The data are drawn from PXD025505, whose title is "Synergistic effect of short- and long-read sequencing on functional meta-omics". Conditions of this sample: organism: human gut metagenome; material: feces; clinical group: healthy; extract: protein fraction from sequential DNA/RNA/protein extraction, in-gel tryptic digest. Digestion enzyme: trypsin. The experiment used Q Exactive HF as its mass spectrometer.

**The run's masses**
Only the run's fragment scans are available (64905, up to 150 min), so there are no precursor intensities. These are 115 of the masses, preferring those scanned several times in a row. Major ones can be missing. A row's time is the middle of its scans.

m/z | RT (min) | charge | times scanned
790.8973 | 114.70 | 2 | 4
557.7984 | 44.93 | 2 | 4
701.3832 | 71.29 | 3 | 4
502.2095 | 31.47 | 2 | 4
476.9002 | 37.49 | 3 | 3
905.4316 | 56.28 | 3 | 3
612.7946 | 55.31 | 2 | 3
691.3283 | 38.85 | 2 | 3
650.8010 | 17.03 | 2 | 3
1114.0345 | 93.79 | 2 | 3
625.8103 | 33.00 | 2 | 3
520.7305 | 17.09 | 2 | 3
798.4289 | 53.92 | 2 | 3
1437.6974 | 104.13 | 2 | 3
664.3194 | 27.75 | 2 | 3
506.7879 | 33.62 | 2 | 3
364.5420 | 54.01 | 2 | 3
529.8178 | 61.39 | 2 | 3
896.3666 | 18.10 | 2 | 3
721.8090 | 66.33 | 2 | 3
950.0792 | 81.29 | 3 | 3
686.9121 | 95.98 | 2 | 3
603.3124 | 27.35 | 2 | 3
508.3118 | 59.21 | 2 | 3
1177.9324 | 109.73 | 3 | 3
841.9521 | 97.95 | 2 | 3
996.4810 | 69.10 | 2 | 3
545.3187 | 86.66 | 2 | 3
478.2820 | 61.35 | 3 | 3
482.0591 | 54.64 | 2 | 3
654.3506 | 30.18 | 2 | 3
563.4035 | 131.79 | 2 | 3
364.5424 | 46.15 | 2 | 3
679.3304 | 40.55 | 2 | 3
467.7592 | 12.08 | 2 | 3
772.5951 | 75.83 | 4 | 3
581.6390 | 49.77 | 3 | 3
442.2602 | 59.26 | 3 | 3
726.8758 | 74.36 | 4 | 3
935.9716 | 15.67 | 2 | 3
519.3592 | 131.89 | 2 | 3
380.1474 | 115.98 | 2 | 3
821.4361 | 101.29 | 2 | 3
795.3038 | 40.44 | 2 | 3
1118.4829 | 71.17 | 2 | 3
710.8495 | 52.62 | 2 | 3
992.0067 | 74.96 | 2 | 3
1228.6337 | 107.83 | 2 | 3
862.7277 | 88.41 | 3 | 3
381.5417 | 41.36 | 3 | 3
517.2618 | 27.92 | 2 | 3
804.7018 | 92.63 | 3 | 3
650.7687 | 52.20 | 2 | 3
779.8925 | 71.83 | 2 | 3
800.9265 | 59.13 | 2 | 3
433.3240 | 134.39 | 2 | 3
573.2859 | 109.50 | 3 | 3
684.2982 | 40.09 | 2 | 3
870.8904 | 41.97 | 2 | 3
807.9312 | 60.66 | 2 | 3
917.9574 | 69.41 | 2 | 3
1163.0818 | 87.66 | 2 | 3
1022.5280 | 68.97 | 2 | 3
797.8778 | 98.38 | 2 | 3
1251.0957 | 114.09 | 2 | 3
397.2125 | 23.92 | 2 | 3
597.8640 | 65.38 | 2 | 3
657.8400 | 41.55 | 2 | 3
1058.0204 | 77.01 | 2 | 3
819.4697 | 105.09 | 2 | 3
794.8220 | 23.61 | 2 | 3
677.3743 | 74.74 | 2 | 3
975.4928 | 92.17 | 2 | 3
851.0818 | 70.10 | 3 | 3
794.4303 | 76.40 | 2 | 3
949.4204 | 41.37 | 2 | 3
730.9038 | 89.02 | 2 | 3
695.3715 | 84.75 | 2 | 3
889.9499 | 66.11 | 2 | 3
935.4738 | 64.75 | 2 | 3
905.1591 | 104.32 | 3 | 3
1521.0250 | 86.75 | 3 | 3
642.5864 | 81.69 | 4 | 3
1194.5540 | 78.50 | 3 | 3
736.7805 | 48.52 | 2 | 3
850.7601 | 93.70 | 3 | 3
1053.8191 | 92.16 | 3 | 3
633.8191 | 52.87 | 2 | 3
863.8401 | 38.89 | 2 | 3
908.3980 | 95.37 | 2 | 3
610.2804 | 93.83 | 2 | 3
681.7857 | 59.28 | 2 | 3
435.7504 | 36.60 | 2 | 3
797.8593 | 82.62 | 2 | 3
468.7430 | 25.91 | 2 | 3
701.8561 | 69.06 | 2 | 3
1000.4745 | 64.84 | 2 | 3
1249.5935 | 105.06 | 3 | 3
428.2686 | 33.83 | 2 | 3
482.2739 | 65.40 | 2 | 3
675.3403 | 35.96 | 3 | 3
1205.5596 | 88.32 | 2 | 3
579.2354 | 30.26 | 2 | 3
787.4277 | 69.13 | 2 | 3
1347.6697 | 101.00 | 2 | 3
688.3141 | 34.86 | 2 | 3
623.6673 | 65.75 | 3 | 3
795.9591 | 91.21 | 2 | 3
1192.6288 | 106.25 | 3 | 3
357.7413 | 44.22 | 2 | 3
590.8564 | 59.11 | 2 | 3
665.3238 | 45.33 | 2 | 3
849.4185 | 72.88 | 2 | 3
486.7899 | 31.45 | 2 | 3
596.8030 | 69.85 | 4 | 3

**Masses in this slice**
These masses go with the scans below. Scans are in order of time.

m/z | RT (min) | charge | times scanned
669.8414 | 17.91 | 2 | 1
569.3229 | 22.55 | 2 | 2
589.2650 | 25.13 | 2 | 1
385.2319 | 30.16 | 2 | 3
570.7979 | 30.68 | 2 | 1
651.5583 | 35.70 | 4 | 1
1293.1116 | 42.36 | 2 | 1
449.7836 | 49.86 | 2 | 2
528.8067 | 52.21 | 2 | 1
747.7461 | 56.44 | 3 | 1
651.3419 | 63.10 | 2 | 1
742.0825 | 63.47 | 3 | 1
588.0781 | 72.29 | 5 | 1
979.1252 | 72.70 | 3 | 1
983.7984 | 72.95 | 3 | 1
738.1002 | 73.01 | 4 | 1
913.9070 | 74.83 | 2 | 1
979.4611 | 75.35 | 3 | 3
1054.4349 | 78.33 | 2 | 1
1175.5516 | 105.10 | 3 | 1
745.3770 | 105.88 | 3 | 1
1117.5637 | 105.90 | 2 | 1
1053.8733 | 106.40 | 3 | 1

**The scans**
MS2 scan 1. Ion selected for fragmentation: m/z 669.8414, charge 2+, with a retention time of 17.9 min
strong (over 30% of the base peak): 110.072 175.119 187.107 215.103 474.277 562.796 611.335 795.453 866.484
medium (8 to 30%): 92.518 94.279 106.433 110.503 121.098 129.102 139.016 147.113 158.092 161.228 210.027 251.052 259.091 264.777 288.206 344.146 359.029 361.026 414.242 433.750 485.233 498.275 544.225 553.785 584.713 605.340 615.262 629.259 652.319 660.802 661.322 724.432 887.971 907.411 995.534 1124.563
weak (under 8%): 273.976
Peak identities: y1 = 175.119; y4 = 474.277; y5 = 611.335; y6 = 724.432; y7 = 795.453; y8 = 866.484; y8^2+ = 433.750; y9 = 995.534; y9^2+ = 498.275; y10 = 1124.563; y10^2+ = 562.796; b2 = 215.103; b3 = 344.146; b5 = 544.225; b6 = 615.262; y1-NH3 = 158.092; y10-H2O^2+ = 553.785; a2 = 187.107; prec-NH3^2+ = 661.322; int. EE = 259.091; Imm-H = 110.072
Best hit: DVEEAALHGNKR (confidence 0.99)

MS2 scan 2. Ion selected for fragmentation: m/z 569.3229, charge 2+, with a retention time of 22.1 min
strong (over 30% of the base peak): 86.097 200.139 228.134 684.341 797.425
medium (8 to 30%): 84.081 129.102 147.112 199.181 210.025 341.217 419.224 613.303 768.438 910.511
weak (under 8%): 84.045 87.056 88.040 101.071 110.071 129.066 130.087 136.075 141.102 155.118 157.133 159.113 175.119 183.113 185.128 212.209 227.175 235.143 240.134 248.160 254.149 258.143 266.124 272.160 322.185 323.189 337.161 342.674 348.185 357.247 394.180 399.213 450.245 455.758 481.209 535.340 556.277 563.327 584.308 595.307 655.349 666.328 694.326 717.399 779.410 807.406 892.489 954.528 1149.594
Peak identities: y1 = 147.112; y4 = 348.185; y5 = 419.224; y6 = 556.277; y7 = 613.303; y8 = 684.341; y8^2+ = 342.674; y9 = 797.425; y9^2+ = 399.213; y10 = 910.511; y10^2+ = 455.758; b2 = 228.134; b3 = 341.217; y1-H2O = 129.102; y1-NH3 = 130.087; y8-H2O = 666.328; y9-H2O = 779.410; a1 = 87.056; a2 = 200.139; int. AG-CO = 101.071; int. AG = 129.066; int. IA-CO = 157.133; int. IA = 185.128; int. IL-CO = 199.181; int. IL = 227.175; int. AGH = 266.124; int. AGHA = 337.161; Imm-K-NH3 = 84.081; Imm-L/I = 86.097; Imm-H = 110.071
Best hit: NILIAGHAGSGK (confidence 0.99)

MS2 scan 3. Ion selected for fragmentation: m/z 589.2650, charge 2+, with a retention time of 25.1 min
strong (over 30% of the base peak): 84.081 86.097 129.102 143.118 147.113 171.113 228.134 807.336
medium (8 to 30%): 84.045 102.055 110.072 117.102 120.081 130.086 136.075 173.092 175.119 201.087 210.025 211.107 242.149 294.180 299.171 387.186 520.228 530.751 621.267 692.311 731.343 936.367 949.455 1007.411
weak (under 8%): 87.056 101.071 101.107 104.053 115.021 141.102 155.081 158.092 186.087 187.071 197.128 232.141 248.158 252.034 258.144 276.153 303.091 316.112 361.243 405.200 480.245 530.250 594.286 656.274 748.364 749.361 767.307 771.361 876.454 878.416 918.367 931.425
Peak identities: y1 = 147.113; y2 = 276.153; y3 = 405.200; y4 = 520.228; y5 = 621.267; y6 = 692.311; y7 = 807.336; y8 = 936.367; y9 = 1007.411; b2 = 171.113; b3 = 242.149; y1-H2O = 129.102; y1-NH3 = 130.086; y2-H2O = 258.144; y3-H2O = 387.186; y8-H2O = 918.367; a2 = 143.118; int. AT-H2O = 155.081; int. AT = 173.092; int. DA = 187.071; int. AE = 201.087; int. AED = 316.112; Imm-E-H2O = 84.045; Imm-K-NH3 = 84.081; Imm-L/I = 86.097; Imm-K = 101.107; Imm-E = 102.055
Best hit: GLAEDATDEEK (confidence 0.99)

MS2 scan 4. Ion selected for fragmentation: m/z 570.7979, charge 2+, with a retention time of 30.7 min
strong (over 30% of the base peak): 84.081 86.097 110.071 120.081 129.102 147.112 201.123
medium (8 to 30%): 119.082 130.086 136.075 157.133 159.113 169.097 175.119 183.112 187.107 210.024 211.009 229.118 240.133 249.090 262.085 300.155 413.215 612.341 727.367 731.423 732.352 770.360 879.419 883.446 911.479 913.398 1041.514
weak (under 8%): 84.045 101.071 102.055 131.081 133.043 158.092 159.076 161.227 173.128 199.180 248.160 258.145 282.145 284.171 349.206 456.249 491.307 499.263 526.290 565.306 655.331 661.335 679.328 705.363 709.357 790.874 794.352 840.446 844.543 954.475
Peak identities: y1 = 147.112; y3 = 413.215; y4 = 526.290; y5 = 655.331; y6 = 770.360; y7 = 883.446; y8 = 954.475; y9 = 1041.514; b2 = 187.107; b3 = 258.145; y1-H2O = 129.102; y1-NH3 = 130.086; b2-H2O = 169.097; b3-H2O = 240.133; a2 = 159.113; int. ALD = 300.155; Imm-E-H2O = 84.045; Imm-K-NH3 = 84.081; Imm-L/I = 86.097; Imm-E = 102.055; Imm-H = 110.071
Best hit: VSALDEIHEK (confidence 0.98)

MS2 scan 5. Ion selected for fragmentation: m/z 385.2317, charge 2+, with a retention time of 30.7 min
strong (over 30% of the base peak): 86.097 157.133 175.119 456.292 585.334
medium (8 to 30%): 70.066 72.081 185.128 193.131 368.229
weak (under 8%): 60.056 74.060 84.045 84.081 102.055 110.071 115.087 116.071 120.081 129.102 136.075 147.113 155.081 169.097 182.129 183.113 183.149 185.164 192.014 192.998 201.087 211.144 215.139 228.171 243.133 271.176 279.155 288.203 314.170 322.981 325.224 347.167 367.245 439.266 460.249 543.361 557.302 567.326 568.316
Peak identities: y1 = 175.119; y2 = 288.203; y4 = 456.292; y5 = 585.334; b2 = 185.128; b3 = 314.170; y2-NH3 = 271.176; y3-H2O = 367.245; y3-NH3 = 368.229; y4-NH3 = 439.266; y5-H2O = 567.326; a2 = 157.133; int. AP = 169.097; int. PL-CO = 183.149; int. EA = 201.087; int. PL = 211.144; int. LE-CO = 215.139; int. LE = 243.133; Imm-P = 70.066; Imm-E-H2O = 84.045; Imm-L/I = 86.097; Imm-E = 102.055
Best hit: ALEAPLR (confidence 0.45)

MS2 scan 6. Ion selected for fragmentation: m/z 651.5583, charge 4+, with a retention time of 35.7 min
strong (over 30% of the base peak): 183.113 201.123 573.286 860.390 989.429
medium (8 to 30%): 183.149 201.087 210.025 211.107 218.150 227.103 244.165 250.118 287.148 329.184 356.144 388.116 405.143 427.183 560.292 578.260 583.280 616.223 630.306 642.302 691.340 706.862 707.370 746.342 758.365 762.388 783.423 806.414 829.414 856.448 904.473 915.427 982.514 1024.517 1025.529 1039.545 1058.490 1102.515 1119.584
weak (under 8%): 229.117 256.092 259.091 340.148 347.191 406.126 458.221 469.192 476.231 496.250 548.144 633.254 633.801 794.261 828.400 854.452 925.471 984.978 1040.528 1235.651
Peak identities: y2 = 218.150; y3 = 347.191; y4 = 476.231; y5 = 573.286; y5^2+ = 287.148; y7 = 783.423; y8 = 854.452; y10 = 982.514; y11 = 1119.584; y11^2+ = 560.292; y14^2+ = 706.862; y16^2+ = 806.414; y18^2+ = 904.473; b2 = 229.117; b6 = 794.261; y3-H2O = 329.184; y4-H2O = 458.221; y15-NH3^2+ = 762.388; b2-H2O = 211.107; b3-H2O = 340.148; b4-H2O = 469.192; b5-H2O = 616.223; a2 = 201.123; int. EA = 201.087; int. PE = 227.103; int. EE = 259.091; int. PEE = 356.144; int. EEM(ox)-H2O = 388.116; int. EEM(ox) = 406.126; int. PEEA = 427.183; y14^2+ isotope = 707.370
Best hit: EVEEM(ox)C(cam)PVAQGVHHGAAPIPEEAK via the M+2 peak (confidence 0.99)

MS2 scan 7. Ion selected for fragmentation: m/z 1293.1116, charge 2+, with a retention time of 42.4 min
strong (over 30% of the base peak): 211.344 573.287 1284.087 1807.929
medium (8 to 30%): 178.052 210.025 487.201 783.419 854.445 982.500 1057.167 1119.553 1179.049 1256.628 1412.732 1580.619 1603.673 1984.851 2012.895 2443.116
Peak identities: y5 = 573.287; y7 = 783.419; y8 = 854.445; y10 = 982.500; y12 = 1256.628; y14 = 1412.732; y18 = 1807.929; y22^2+ = 1179.049; b4 = 487.201; b14 = 1603.673; b19 = 2012.895; prec-H2O^2+ = 1284.087
Best hit: EVEEMC(cam)PVAQGVHHGAAPIPEEAK (confidence 0.90)

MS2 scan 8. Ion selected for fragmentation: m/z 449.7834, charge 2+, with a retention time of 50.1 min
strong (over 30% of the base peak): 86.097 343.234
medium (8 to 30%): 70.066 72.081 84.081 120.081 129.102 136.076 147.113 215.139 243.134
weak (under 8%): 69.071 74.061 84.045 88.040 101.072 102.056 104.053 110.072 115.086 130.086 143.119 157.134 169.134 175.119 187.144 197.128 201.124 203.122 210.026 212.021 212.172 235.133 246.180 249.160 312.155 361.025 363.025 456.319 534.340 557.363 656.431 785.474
Peak identities: y1 = 147.113; y2 = 246.180; y3 = 343.234; y4 = 456.319; y5 = 557.363; y6 = 656.431; y7 = 785.474; b2 = 243.134; y1-H2O = 129.102; y1-NH3 = 130.086; a2 = 215.139; int. PV-CO = 169.134; int. PV = 197.128; int. VT = 201.124; Imm-P = 70.066; Imm-V = 72.081; Imm-T = 74.061; Imm-E-H2O = 84.045; Imm-K-NH3 = 84.081; Imm-L/I = 86.097; Imm-E = 102.056
Best hit: IEVTIPVK (confidence 0.99)

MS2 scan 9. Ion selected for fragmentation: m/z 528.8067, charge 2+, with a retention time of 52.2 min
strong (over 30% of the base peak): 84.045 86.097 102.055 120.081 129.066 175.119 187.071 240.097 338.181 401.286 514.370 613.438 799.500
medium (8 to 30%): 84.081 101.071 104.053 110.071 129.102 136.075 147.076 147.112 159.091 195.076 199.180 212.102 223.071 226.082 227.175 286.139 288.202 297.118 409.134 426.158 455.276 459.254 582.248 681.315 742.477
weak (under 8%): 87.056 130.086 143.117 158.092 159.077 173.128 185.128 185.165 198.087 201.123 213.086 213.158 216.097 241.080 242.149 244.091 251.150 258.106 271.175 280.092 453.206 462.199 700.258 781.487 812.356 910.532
Peak identities: y1 = 175.119; y2 = 288.202; y3 = 401.286; y4 = 514.370; y5 = 613.438; y6 = 742.477; y7 = 799.500; b2 = 258.106; y1-NH3 = 158.092; y2-NH3 = 271.175; y7-H2O = 781.487; y8-NH3 = 910.532; y8-H2O^2+ = 455.276; b2-H2O = 240.097; b2-NH3 = 241.080; b3-H2O = 297.118; b4-H2O = 426.158; a1 = 102.055; int. GE-CO = 159.077; int. VL-CO = 185.165; int. GE = 187.071; int. LL-CO = 199.180; int. VL = 213.158; int. LL = 227.175; int. GEV = 286.139; Imm-E-H2O = 84.045; Imm-L/I = 86.097; Imm-Q = 101.071
Best hit: EQGEVLLLR (confidence 0.99)

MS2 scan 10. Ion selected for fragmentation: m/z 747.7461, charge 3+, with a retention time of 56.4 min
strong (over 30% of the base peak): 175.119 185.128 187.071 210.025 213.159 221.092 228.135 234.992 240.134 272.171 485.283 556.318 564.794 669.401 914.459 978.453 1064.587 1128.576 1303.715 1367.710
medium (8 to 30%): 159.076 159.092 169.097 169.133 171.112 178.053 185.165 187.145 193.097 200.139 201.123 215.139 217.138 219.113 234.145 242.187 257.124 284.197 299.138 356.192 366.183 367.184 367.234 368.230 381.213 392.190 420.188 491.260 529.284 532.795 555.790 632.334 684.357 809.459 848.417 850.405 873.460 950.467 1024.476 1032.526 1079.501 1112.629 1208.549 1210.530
Peak identities: y1 = 175.119; y5 = 485.283; y6 = 556.318; y7 = 669.401; y9 = 873.460; y12 = 1128.576; y12^2+ = 564.794; y15 = 1367.710; y15^2+ = 684.357; b2 = 221.092; b5 = 420.188; b7 = 632.334; b12 = 1112.629; y9-CH4SO = 809.459; y12-CH4SO = 1064.587; y12-CH4SO^2+ = 532.795; y12-H2O^2+ = 555.790; y15-CH4SO = 1303.715; a2 = 193.097; a5 = 392.190; int. GAV = 228.135; int. PAA = 240.134; int. GAGA = 257.124; int. AVL = 284.197; int. KPAA = 368.230
Best hit: YGAGAVLLKPAAPGTGM(ox)IAGGPVR via the M+1 peak (confidence 0.90)

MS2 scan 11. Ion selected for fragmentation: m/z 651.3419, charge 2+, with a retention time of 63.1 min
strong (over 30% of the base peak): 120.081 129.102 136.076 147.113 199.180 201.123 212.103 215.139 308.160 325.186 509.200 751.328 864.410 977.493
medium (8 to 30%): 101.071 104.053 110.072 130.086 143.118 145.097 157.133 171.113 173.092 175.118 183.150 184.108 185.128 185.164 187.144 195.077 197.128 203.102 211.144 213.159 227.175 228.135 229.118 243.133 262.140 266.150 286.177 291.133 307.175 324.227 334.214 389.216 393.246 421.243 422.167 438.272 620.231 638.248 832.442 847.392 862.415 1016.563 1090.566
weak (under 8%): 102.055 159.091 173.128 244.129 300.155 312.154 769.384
Peak identities: y1 = 147.113; y2 = 262.140; y3 = 422.167; y4 = 509.200; y5 = 638.248; y6 = 751.328; y7 = 864.410; y8 = 977.493; y9 = 1090.566; b2 = 212.103; b3 = 325.186; b4 = 438.272; y1-H2O = 129.102; y1-NH3 = 130.086; y2-H2O = 244.129; y5-H2O = 620.231; y7-NH3 = 847.392; b2-NH3 = 195.077; b3-H2O = 307.175; b3-NH3 = 308.160; b4-NH3 = 421.243; a2 = 184.108; int. PL-CO = 183.150; int. LI-CO = 199.180; int. PL = 211.144; int. LE-CO = 215.139; int. LI = 227.175; int. LE = 243.133; int. PLI = 324.227; Imm-E = 102.055
Best hit: NPLIILESC(cam)DK (confidence 0.99)

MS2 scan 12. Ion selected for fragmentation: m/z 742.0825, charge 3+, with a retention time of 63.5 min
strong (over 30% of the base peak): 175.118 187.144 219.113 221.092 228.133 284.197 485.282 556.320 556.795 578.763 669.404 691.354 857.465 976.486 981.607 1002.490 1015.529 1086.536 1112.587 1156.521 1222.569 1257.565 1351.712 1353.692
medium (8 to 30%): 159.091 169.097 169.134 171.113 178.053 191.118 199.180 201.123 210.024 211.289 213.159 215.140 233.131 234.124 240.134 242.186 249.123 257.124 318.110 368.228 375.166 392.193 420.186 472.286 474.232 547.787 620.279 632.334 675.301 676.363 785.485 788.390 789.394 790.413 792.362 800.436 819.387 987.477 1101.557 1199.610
Peak identities: y1 = 175.118; y5 = 485.282; y6 = 556.320; y7 = 669.404; y8 = 800.436; y9 = 857.465; y11 = 1015.529; y12 = 1112.587; y12^2+ = 556.795; y15 = 1351.712; y15^2+ = 676.363; b2 = 221.092; b5 = 420.186; b7 = 632.334; y12-H2O^2+ = 547.787; a5 = 392.193; int. GAV = 228.133; int. PAA = 240.134; int. GAGA = 257.124; int. AVL = 284.197; int. KPAA = 368.228
Best hit: YGAGAVLLKPAAPGTGMIAGGPVR (confidence 0.99)

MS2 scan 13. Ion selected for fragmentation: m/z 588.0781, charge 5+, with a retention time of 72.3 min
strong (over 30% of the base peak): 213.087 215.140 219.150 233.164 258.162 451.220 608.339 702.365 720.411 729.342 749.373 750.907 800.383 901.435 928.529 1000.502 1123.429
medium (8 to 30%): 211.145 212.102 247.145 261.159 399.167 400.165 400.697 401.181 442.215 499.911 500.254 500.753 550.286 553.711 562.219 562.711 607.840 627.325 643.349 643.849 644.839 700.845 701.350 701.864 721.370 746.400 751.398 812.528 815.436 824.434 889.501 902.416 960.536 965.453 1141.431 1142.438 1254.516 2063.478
Peak identities: y6 = 729.342; y7 = 800.383; y7^2+ = 400.697; y8 = 901.435; y8^2+ = 451.220; y9 = 1000.502; y9^2+ = 500.753; y10^2+ = 550.286; y12^2+ = 700.845; y13^2+ = 749.373; y13^3+ = 499.911; b11 = 1141.431; b12 = 1254.516; y8-H2O^2+ = 442.215; b11-H2O = 1123.429; b11-H2O^2+ = 562.219; int. PDW = 399.167; int. DWV = 401.181; int. DWVV = 500.254; y12^2+ isotope = 701.350; b11 isotope = 1142.438
Best hit: SGSFYHTC(cam)GGSLIAPDWVVTAGHC(cam)ISR via the M+1 peak (confidence 0.90)

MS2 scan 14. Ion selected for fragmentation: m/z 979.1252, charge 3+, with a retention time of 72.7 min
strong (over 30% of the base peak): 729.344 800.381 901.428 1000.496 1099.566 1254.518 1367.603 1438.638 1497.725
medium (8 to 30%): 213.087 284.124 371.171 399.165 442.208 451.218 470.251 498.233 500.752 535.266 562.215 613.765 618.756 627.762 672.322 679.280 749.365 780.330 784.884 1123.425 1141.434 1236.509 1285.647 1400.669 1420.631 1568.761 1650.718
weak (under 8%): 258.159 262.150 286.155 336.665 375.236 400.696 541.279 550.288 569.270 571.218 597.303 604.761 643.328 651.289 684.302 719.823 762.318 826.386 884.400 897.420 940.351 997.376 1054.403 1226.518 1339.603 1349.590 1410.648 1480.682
Peak identities: y2 = 262.150; y3 = 375.236; y4 = 535.266; y5 = 672.322; y5^2+ = 336.665; y6 = 729.344; y7 = 800.381; y7^2+ = 400.696; y8 = 901.428; y8^2+ = 451.218; y9 = 1000.496; y9^2+ = 500.752; y10 = 1099.566; y10^2+ = 550.288; y11 = 1285.647; y11^2+ = 643.328; y12 = 1400.669; y13 = 1497.725; y13^2+ = 749.365; y14 = 1568.761; y14^2+ = 784.884; b6 = 679.280; b7 = 780.330; b8 = 940.351; b9 = 997.376; b10 = 1054.403; b11 = 1141.434; b11^2+ = 571.218; b12 = 1254.518; b12^2+ = 627.762; b13 = 1367.603; b13^2+ = 684.302; b14 = 1438.638; b14^2+ = 719.823; b16 = 1650.718; y8-NH3 = 884.400; y8-H2O^2+ = 442.208; y10-H2O^2+ = 541.279; b7-H2O = 762.318; b11-H2O = 1123.425; b11-H2O^2+ = 562.215; b12-H2O = 1236.509; b12-H2O^2+ = 618.756; b13-H2O = 1349.590; b14-H2O = 1420.631; a6 = 651.289; a12 = 1226.518; a13 = 1339.603; a14 = 1410.648; int. PD = 213.087; int. WV-CO = 258.159; int. APD = 284.124; int. WV = 286.155; int. PDW = 399.165; int. PDWV = 498.233; int. PDWVV = 597.303
Best hit: SGSFYHTC(cam)GGSLIAPDWVVTAGHC(cam)ISR (confidence 0.99)

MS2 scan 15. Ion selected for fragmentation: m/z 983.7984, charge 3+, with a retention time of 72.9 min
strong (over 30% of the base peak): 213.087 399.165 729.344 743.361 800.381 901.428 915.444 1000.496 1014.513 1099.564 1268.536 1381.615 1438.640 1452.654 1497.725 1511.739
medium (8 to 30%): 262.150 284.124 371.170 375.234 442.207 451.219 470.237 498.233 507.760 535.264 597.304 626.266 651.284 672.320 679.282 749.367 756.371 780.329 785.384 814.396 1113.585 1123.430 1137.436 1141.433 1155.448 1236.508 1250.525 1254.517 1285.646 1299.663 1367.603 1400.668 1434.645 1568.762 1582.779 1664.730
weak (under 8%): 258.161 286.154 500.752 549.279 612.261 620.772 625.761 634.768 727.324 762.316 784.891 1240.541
Compared with scan 14, this peptide measures about 14.02 Da heavier. The peaks in common include that scan's y9^2+, y10, y11, y12, y13, y13^2+, y14 and y14^2+. Shifted by that mass, divided by the ion's charge: that scan's b11 to 1155.448, b12 to 1268.536, b12^2+ to 634.768, b13 to 1381.615, b14 to 1452.654.
Peak identities: y2 = 262.150; y3 = 375.234; y4 = 535.264; y5 = 672.320; y6 = 729.344; y7 = 800.381; y8 = 901.428; y8^2+ = 451.219; y9 = 1000.496; y9^2+ = 500.752; y10 = 1099.564; y11 = 1285.646; y12 = 1400.668; y13 = 1497.725; y13^2+ = 749.367; y14 = 1568.762; y14^2+ = 784.891; b6 = 679.282; b7 = 780.329; b11 = 1155.448; b12 = 1268.536; b12^2+ = 634.768; b13 = 1381.615; b14 = 1452.654; b16 = 1664.730; b7-H2O = 762.316; b11-H2O = 1137.436; b12-H2O = 1250.525; b12-H2O^2+ = 625.761; b14-H2O = 1434.645; a6 = 651.284; a12 = 1240.541; int. PD = 213.087; int. WV-CO = 258.161; int. APD = 284.124; int. WV = 286.154; int. PDW = 399.165; int. PDWV = 498.233; int. PDWVV = 597.304; b12-H2O^2+ isotope = 626.266
Best hit: SGSFYHTC(pam)GGSLIAPDWVVTAGHC(cam)ISR (confidence 0.70)

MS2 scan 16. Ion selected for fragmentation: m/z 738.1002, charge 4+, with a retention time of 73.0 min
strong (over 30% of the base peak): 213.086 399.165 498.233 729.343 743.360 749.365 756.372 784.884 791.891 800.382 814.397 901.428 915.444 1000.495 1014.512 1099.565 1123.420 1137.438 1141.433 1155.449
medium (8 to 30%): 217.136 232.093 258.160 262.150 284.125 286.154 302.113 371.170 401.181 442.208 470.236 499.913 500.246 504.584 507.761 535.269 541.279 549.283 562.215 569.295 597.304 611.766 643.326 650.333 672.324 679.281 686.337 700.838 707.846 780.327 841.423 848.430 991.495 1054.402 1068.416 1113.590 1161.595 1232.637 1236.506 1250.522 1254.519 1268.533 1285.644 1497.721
Compared with scan 14, this peptide measures about 14.02 Da heavier. Recurring here: that scan's b6, b7, b10, b11, b12 and y2. Moved by the same mass: scan 14's y4 to 549.283, y5 to 686.337, y6 to 743.360, y7 to 814.397, y8 to 915.444.
Peak identities: y2 = 262.150; y4 = 549.283; y5 = 686.337; y6 = 743.360; y7 = 814.397; y8 = 915.444; y9 = 1014.512; y9^2+ = 507.761; y10 = 1113.590; y11^2+ = 650.333; y12^2+ = 707.846; y13^2+ = 756.372; y13^3+ = 504.584; y14^2+ = 791.891; y15^2+ = 848.430; b3 = 232.093; b6 = 679.281; b7 = 780.327; b10 = 1054.402; b11 = 1141.433; b12 = 1254.519; b11-H2O = 1123.420; b11-H2O^2+ = 562.215; b12-H2O = 1236.506; int. APD = 284.125; int. PDW = 399.165; int. DWV = 401.181; int. PDWV = 498.233; int. DWVV = 500.246; int. PDWVV = 597.304
Best hit: SGSFYHTC(cam)GGSLIAPDWVVTAGHC(pam)ISR (confidence 0.70)

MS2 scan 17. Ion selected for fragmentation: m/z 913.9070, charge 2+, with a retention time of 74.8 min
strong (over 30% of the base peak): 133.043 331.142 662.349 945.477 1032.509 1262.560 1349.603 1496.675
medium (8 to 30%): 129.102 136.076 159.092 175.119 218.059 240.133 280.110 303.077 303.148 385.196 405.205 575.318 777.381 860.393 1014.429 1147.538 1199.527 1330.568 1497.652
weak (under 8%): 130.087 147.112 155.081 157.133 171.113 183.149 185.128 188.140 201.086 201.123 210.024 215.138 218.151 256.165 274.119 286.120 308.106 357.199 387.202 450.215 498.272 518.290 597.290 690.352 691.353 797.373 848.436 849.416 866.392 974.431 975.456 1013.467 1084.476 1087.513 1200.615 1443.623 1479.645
Peak identities: y1 = 175.119; y3 = 405.205; y4 = 518.290; y5 = 575.318; y6 = 662.349; y7 = 848.436; y8 = 945.477; y9 = 1032.509; y10 = 1147.538; y11 = 1262.560; y12 = 1349.603; y13 = 1496.675; b2 = 171.113; b3 = 331.142; y3-H2O = 387.202; y13-NH3 = 1479.645; a3 = 303.148; int. IT = 215.138; int. GC(cam) = 218.059; int. WS = 274.119; int. C(cam)F-CO = 280.110; int. C(cam)F = 308.106; Imm-C(cam) = 133.043; Imm-W = 159.092
Best hit: LGC(cam)FSDDSPWSGITER (confidence 0.99)

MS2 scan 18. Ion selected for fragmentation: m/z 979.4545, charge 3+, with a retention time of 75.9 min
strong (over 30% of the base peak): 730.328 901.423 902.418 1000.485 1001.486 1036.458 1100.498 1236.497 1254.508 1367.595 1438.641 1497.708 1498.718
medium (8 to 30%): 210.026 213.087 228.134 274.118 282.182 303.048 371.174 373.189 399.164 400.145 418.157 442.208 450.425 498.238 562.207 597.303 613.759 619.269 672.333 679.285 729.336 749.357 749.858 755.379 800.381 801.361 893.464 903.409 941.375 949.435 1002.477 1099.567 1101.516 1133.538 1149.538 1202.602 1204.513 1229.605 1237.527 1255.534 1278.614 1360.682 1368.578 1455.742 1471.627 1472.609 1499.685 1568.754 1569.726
Peak identities: y6 = 730.328; y7 = 801.361; y8 = 902.418; y9 = 1001.486; y13 = 1498.718; y13^2+ = 749.858; y14 = 1569.726; b6 = 679.285; b12 = 1254.508; b13 = 1367.595; b14 = 1438.641; b11-H2O^2+ = 562.207; b12-H2O = 1236.497; int. PD = 213.087; int. IAP = 282.182; int. PDW = 399.164; int. PDWV = 498.238; int. PDWVV = 597.303
Best hit: SGSFYHTC(cam)GGSLIAPDWVVTAGHC(cam)ISR(cit) (confidence 0.20); or SGSFYHTC(cam)GGSLIAPDWVVTAGHC(cam)ISR via the M+1 peak (confidence 0.15)
The extra dalton could be deamidation or an isotope peak.

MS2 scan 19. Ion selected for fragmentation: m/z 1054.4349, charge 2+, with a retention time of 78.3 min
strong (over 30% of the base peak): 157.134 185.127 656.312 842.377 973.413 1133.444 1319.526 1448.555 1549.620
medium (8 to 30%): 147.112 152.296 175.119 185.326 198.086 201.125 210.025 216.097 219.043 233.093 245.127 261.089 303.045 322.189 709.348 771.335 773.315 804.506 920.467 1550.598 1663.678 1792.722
Peak identities: y1 = 175.119; y2 = 322.189; y5 = 656.312; y6 = 771.335; y7 = 842.377; y8 = 973.413; y9 = 1133.444; y10 = 1319.526; y11 = 1448.555; y12 = 1549.620; y13 = 1663.678; y14 = 1792.722; b2 = 185.127; a2 = 157.134; int. NT-H2O = 198.086; int. NT = 216.097; int. ME-CO = 233.093; int. ME = 261.089
Best hit: AIMENTEWC(cam)MADNGYFR (confidence 0.99)

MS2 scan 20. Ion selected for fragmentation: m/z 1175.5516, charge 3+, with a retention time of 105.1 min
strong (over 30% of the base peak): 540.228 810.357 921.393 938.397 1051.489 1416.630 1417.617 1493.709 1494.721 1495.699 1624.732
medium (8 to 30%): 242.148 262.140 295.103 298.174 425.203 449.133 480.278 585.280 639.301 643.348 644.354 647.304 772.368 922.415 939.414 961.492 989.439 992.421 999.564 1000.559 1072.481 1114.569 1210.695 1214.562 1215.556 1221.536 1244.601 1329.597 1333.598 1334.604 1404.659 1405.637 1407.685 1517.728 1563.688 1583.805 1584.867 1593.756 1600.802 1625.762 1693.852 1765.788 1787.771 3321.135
Peak identities: y2 = 262.140; y3 = 425.203; y4 = 540.228; y5 = 639.301; y7 = 810.357; y9 = 1051.489; y10 = 1214.562; y11 = 1329.597; y12 = 1416.630; y13 = 1563.688; b13 = 1404.659; b14 = 1517.728; y8-NH3 = 921.393; y16-NH3^2+ = 938.397; int. PLS = 298.174; int. PLSAYD = 647.304; y10 isotope = 1215.556
Best hit: IAPLSAYDQGC(cam)VELIQNSFSDYLQGNVDYDK via the M+2 peak (confidence 0.75); or IAPLSAYDQGC(cam)VELIQN(deam)SFSDYLQGNVDYDK via the M+1 peak (confidence 0.10)
The extra dalton could be deamidation or an isotope peak.

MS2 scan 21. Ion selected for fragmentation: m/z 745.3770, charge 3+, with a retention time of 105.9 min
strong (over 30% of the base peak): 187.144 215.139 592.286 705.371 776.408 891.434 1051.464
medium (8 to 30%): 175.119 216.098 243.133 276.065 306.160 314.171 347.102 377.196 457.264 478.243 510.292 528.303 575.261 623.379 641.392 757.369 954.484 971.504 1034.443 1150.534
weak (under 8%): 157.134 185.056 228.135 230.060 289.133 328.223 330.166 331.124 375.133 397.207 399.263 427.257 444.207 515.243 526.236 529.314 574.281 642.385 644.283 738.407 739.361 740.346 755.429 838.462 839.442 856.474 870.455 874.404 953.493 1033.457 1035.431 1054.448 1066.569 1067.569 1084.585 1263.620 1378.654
Peak identities: y1 = 175.119; y2 = 306.160; y3 = 377.196; y4 = 478.243; y5 = 592.286; y6 = 705.371; y7 = 776.408; y8 = 891.434; y9 = 1051.464; y9^2+ = 526.236; y10 = 1150.534; y11 = 1263.620; y12 = 1378.654; y13^2+ = 740.346; b2 = 215.139; b3 = 328.223; b4 = 457.264; b5 = 528.303; b6 = 641.392; b7 = 755.429; b8 = 856.474; b9 = 971.504; b10 = 1084.585; y2-NH3 = 289.133; y5-H2O = 574.281; y5-NH3 = 575.261; y8-NH3 = 874.404; y9-H2O = 1033.457; y9-NH3 = 1034.443; b5-H2O = 510.292; b6-H2O = 623.379; b7-NH3 = 738.407; b8-H2O = 838.462; b9-H2O = 953.493; b9-NH3 = 954.484; b10-H2O = 1066.569; b10-NH3 = 1067.569; a2 = 187.144; int. NT = 216.098; int. LN = 228.135; int. LE = 243.133; int. C(cam)D = 276.065; int. LEA = 314.171; int. TDL = 330.166; int. NTD = 331.124; int. C(cam)DA = 347.102; int. VC(cam)D = 375.133; int. ILEA = 427.257; int. LNTD = 444.207
Best hit: TILEALNTDLVC(cam)DAINTAMR (confidence 0.99)

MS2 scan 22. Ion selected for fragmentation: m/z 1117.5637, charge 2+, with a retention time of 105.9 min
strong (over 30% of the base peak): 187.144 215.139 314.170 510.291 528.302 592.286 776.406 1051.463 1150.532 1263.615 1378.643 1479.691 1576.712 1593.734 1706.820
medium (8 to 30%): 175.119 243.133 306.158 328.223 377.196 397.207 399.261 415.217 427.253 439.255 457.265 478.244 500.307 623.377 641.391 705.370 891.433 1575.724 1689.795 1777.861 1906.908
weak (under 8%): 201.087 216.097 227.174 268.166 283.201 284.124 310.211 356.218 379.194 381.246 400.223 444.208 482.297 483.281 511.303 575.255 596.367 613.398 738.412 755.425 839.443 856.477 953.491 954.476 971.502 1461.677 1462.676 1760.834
The same neutral mass as scan 21, in a different charge state and at about the same time. The peaks in common include that scan's y5, y6, y7, y8, y9, y10, y11 and y12.
Peak identities: y1 = 175.119; y2 = 306.158; y3 = 377.196; y4 = 478.244; y5 = 592.286; y6 = 705.370; y7 = 776.406; y8 = 891.433; y9 = 1051.463; y10 = 1150.532; y11 = 1263.615; y12 = 1378.643; y13 = 1479.691; y14 = 1593.734; y15 = 1706.820; y16 = 1777.861; y17 = 1906.908; b2 = 215.139; b3 = 328.223; b4 = 457.265; b5 = 528.302; b6 = 641.391; b7 = 755.425; b8 = 856.477; b9 = 971.502; y5-NH3 = 575.255; y13-H2O = 1461.677; y13-NH3 = 1462.676; y14-H2O = 1575.724; y14-NH3 = 1576.712; y15-NH3 = 1689.795; y16-NH3 = 1760.834; b3-H2O = 310.211; b4-H2O = 439.255; b5-H2O = 510.291; b6-H2O = 623.377; b8-NH3 = 839.443; b9-H2O = 953.491; b9-NH3 = 954.476; a2 = 187.144; a5 = 500.307; int. EA = 201.087; int. NT = 216.097; int. IL = 227.174; int. LE = 243.133; int. LEA = 314.170; int. ILE = 356.218; int. ILEA = 427.253; int. LNTD = 444.208
Best hit: TILEALNTDLVC(cam)DAINTAMR (confidence 0.99)

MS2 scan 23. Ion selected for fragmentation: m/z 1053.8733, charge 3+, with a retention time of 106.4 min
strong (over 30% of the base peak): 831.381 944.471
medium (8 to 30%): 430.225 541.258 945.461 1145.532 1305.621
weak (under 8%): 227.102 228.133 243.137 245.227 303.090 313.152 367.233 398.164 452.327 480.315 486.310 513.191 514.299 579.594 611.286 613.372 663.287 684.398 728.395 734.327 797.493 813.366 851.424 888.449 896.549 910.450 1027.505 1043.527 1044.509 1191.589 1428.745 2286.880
Peak identities: y6 = 663.287; y7 = 734.327; y8 = 831.381; y9 = 944.471; y10 = 1043.527; y12 = 1305.621; b5 = 480.315; b7 = 684.398; b8 = 797.493; b9 = 896.549; b14 = 1428.745; y8-H2O = 813.366; int. NI = 228.133; int. GIPV = 367.233; int. PAND = 398.164; int. PANDD = 513.191; int. PVFGI = 514.299; int. PTNID = 541.258
Best hit: LGIPVFGIVDTNSDPTNIDFVIPANDDATK via the M+1 peak (confidence 0.85)

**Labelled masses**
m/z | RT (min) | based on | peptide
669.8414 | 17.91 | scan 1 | DVEEAALHGNKR
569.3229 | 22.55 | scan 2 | NILIAGHAGSGK
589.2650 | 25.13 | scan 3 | GLAEDATDEEK
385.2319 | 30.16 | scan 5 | ALEAPLR (only a guess)
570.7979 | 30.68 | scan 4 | VSALDEIHEK
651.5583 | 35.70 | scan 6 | EVEEM(ox)C(cam)PVAQGVHHGAAPIPEEAK via the M+2 peak
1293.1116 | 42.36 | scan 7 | EVEEMC(cam)PVAQGVHHGAAPIPEEAK
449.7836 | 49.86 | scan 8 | IEVTIPVK
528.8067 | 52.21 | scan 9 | EQGEVLLLR
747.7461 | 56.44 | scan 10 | YGAGAVLLKPAAPGTGM(ox)IAGGPVR via the M+1 peak
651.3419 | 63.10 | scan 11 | NPLIILESC(cam)DK
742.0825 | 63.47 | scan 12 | YGAGAVLLKPAAPGTGMIAGGPVR
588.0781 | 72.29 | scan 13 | SGSFYHTC(cam)GGSLIAPDWVVTAGHC(cam)ISR via the M+1 peak
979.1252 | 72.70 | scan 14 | SGSFYHTC(cam)GGSLIAPDWVVTAGHC(cam)ISR
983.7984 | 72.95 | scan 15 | SGSFYHTC(pam)GGSLIAPDWVVTAGHC(cam)ISR (uncertain)
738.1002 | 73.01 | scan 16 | SGSFYHTC(cam)GGSLIAPDWVVTAGHC(pam)ISR (uncertain)
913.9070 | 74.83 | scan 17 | LGC(cam)FSDDSPWSGITER
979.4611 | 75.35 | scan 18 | SGSFYHTC(cam)GGSLIAPDWVVTAGHC(cam)ISR(cit) (only a guess)
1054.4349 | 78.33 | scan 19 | AIMENTEWC(cam)MADNGYFR
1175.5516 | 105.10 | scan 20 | IAPLSAYDQGC(cam)VELIQNSFSDYLQGNVDYDK via the M+2 peak (uncertain)
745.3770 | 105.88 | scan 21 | TILEALNTDLVC(cam)DAINTAMR
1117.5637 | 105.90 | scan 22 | TILEALNTDLVC(cam)DAINTAMR
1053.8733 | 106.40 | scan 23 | LGIPVFGIVDTNSDPTNIDFVIPANDDATK via the M+1 peak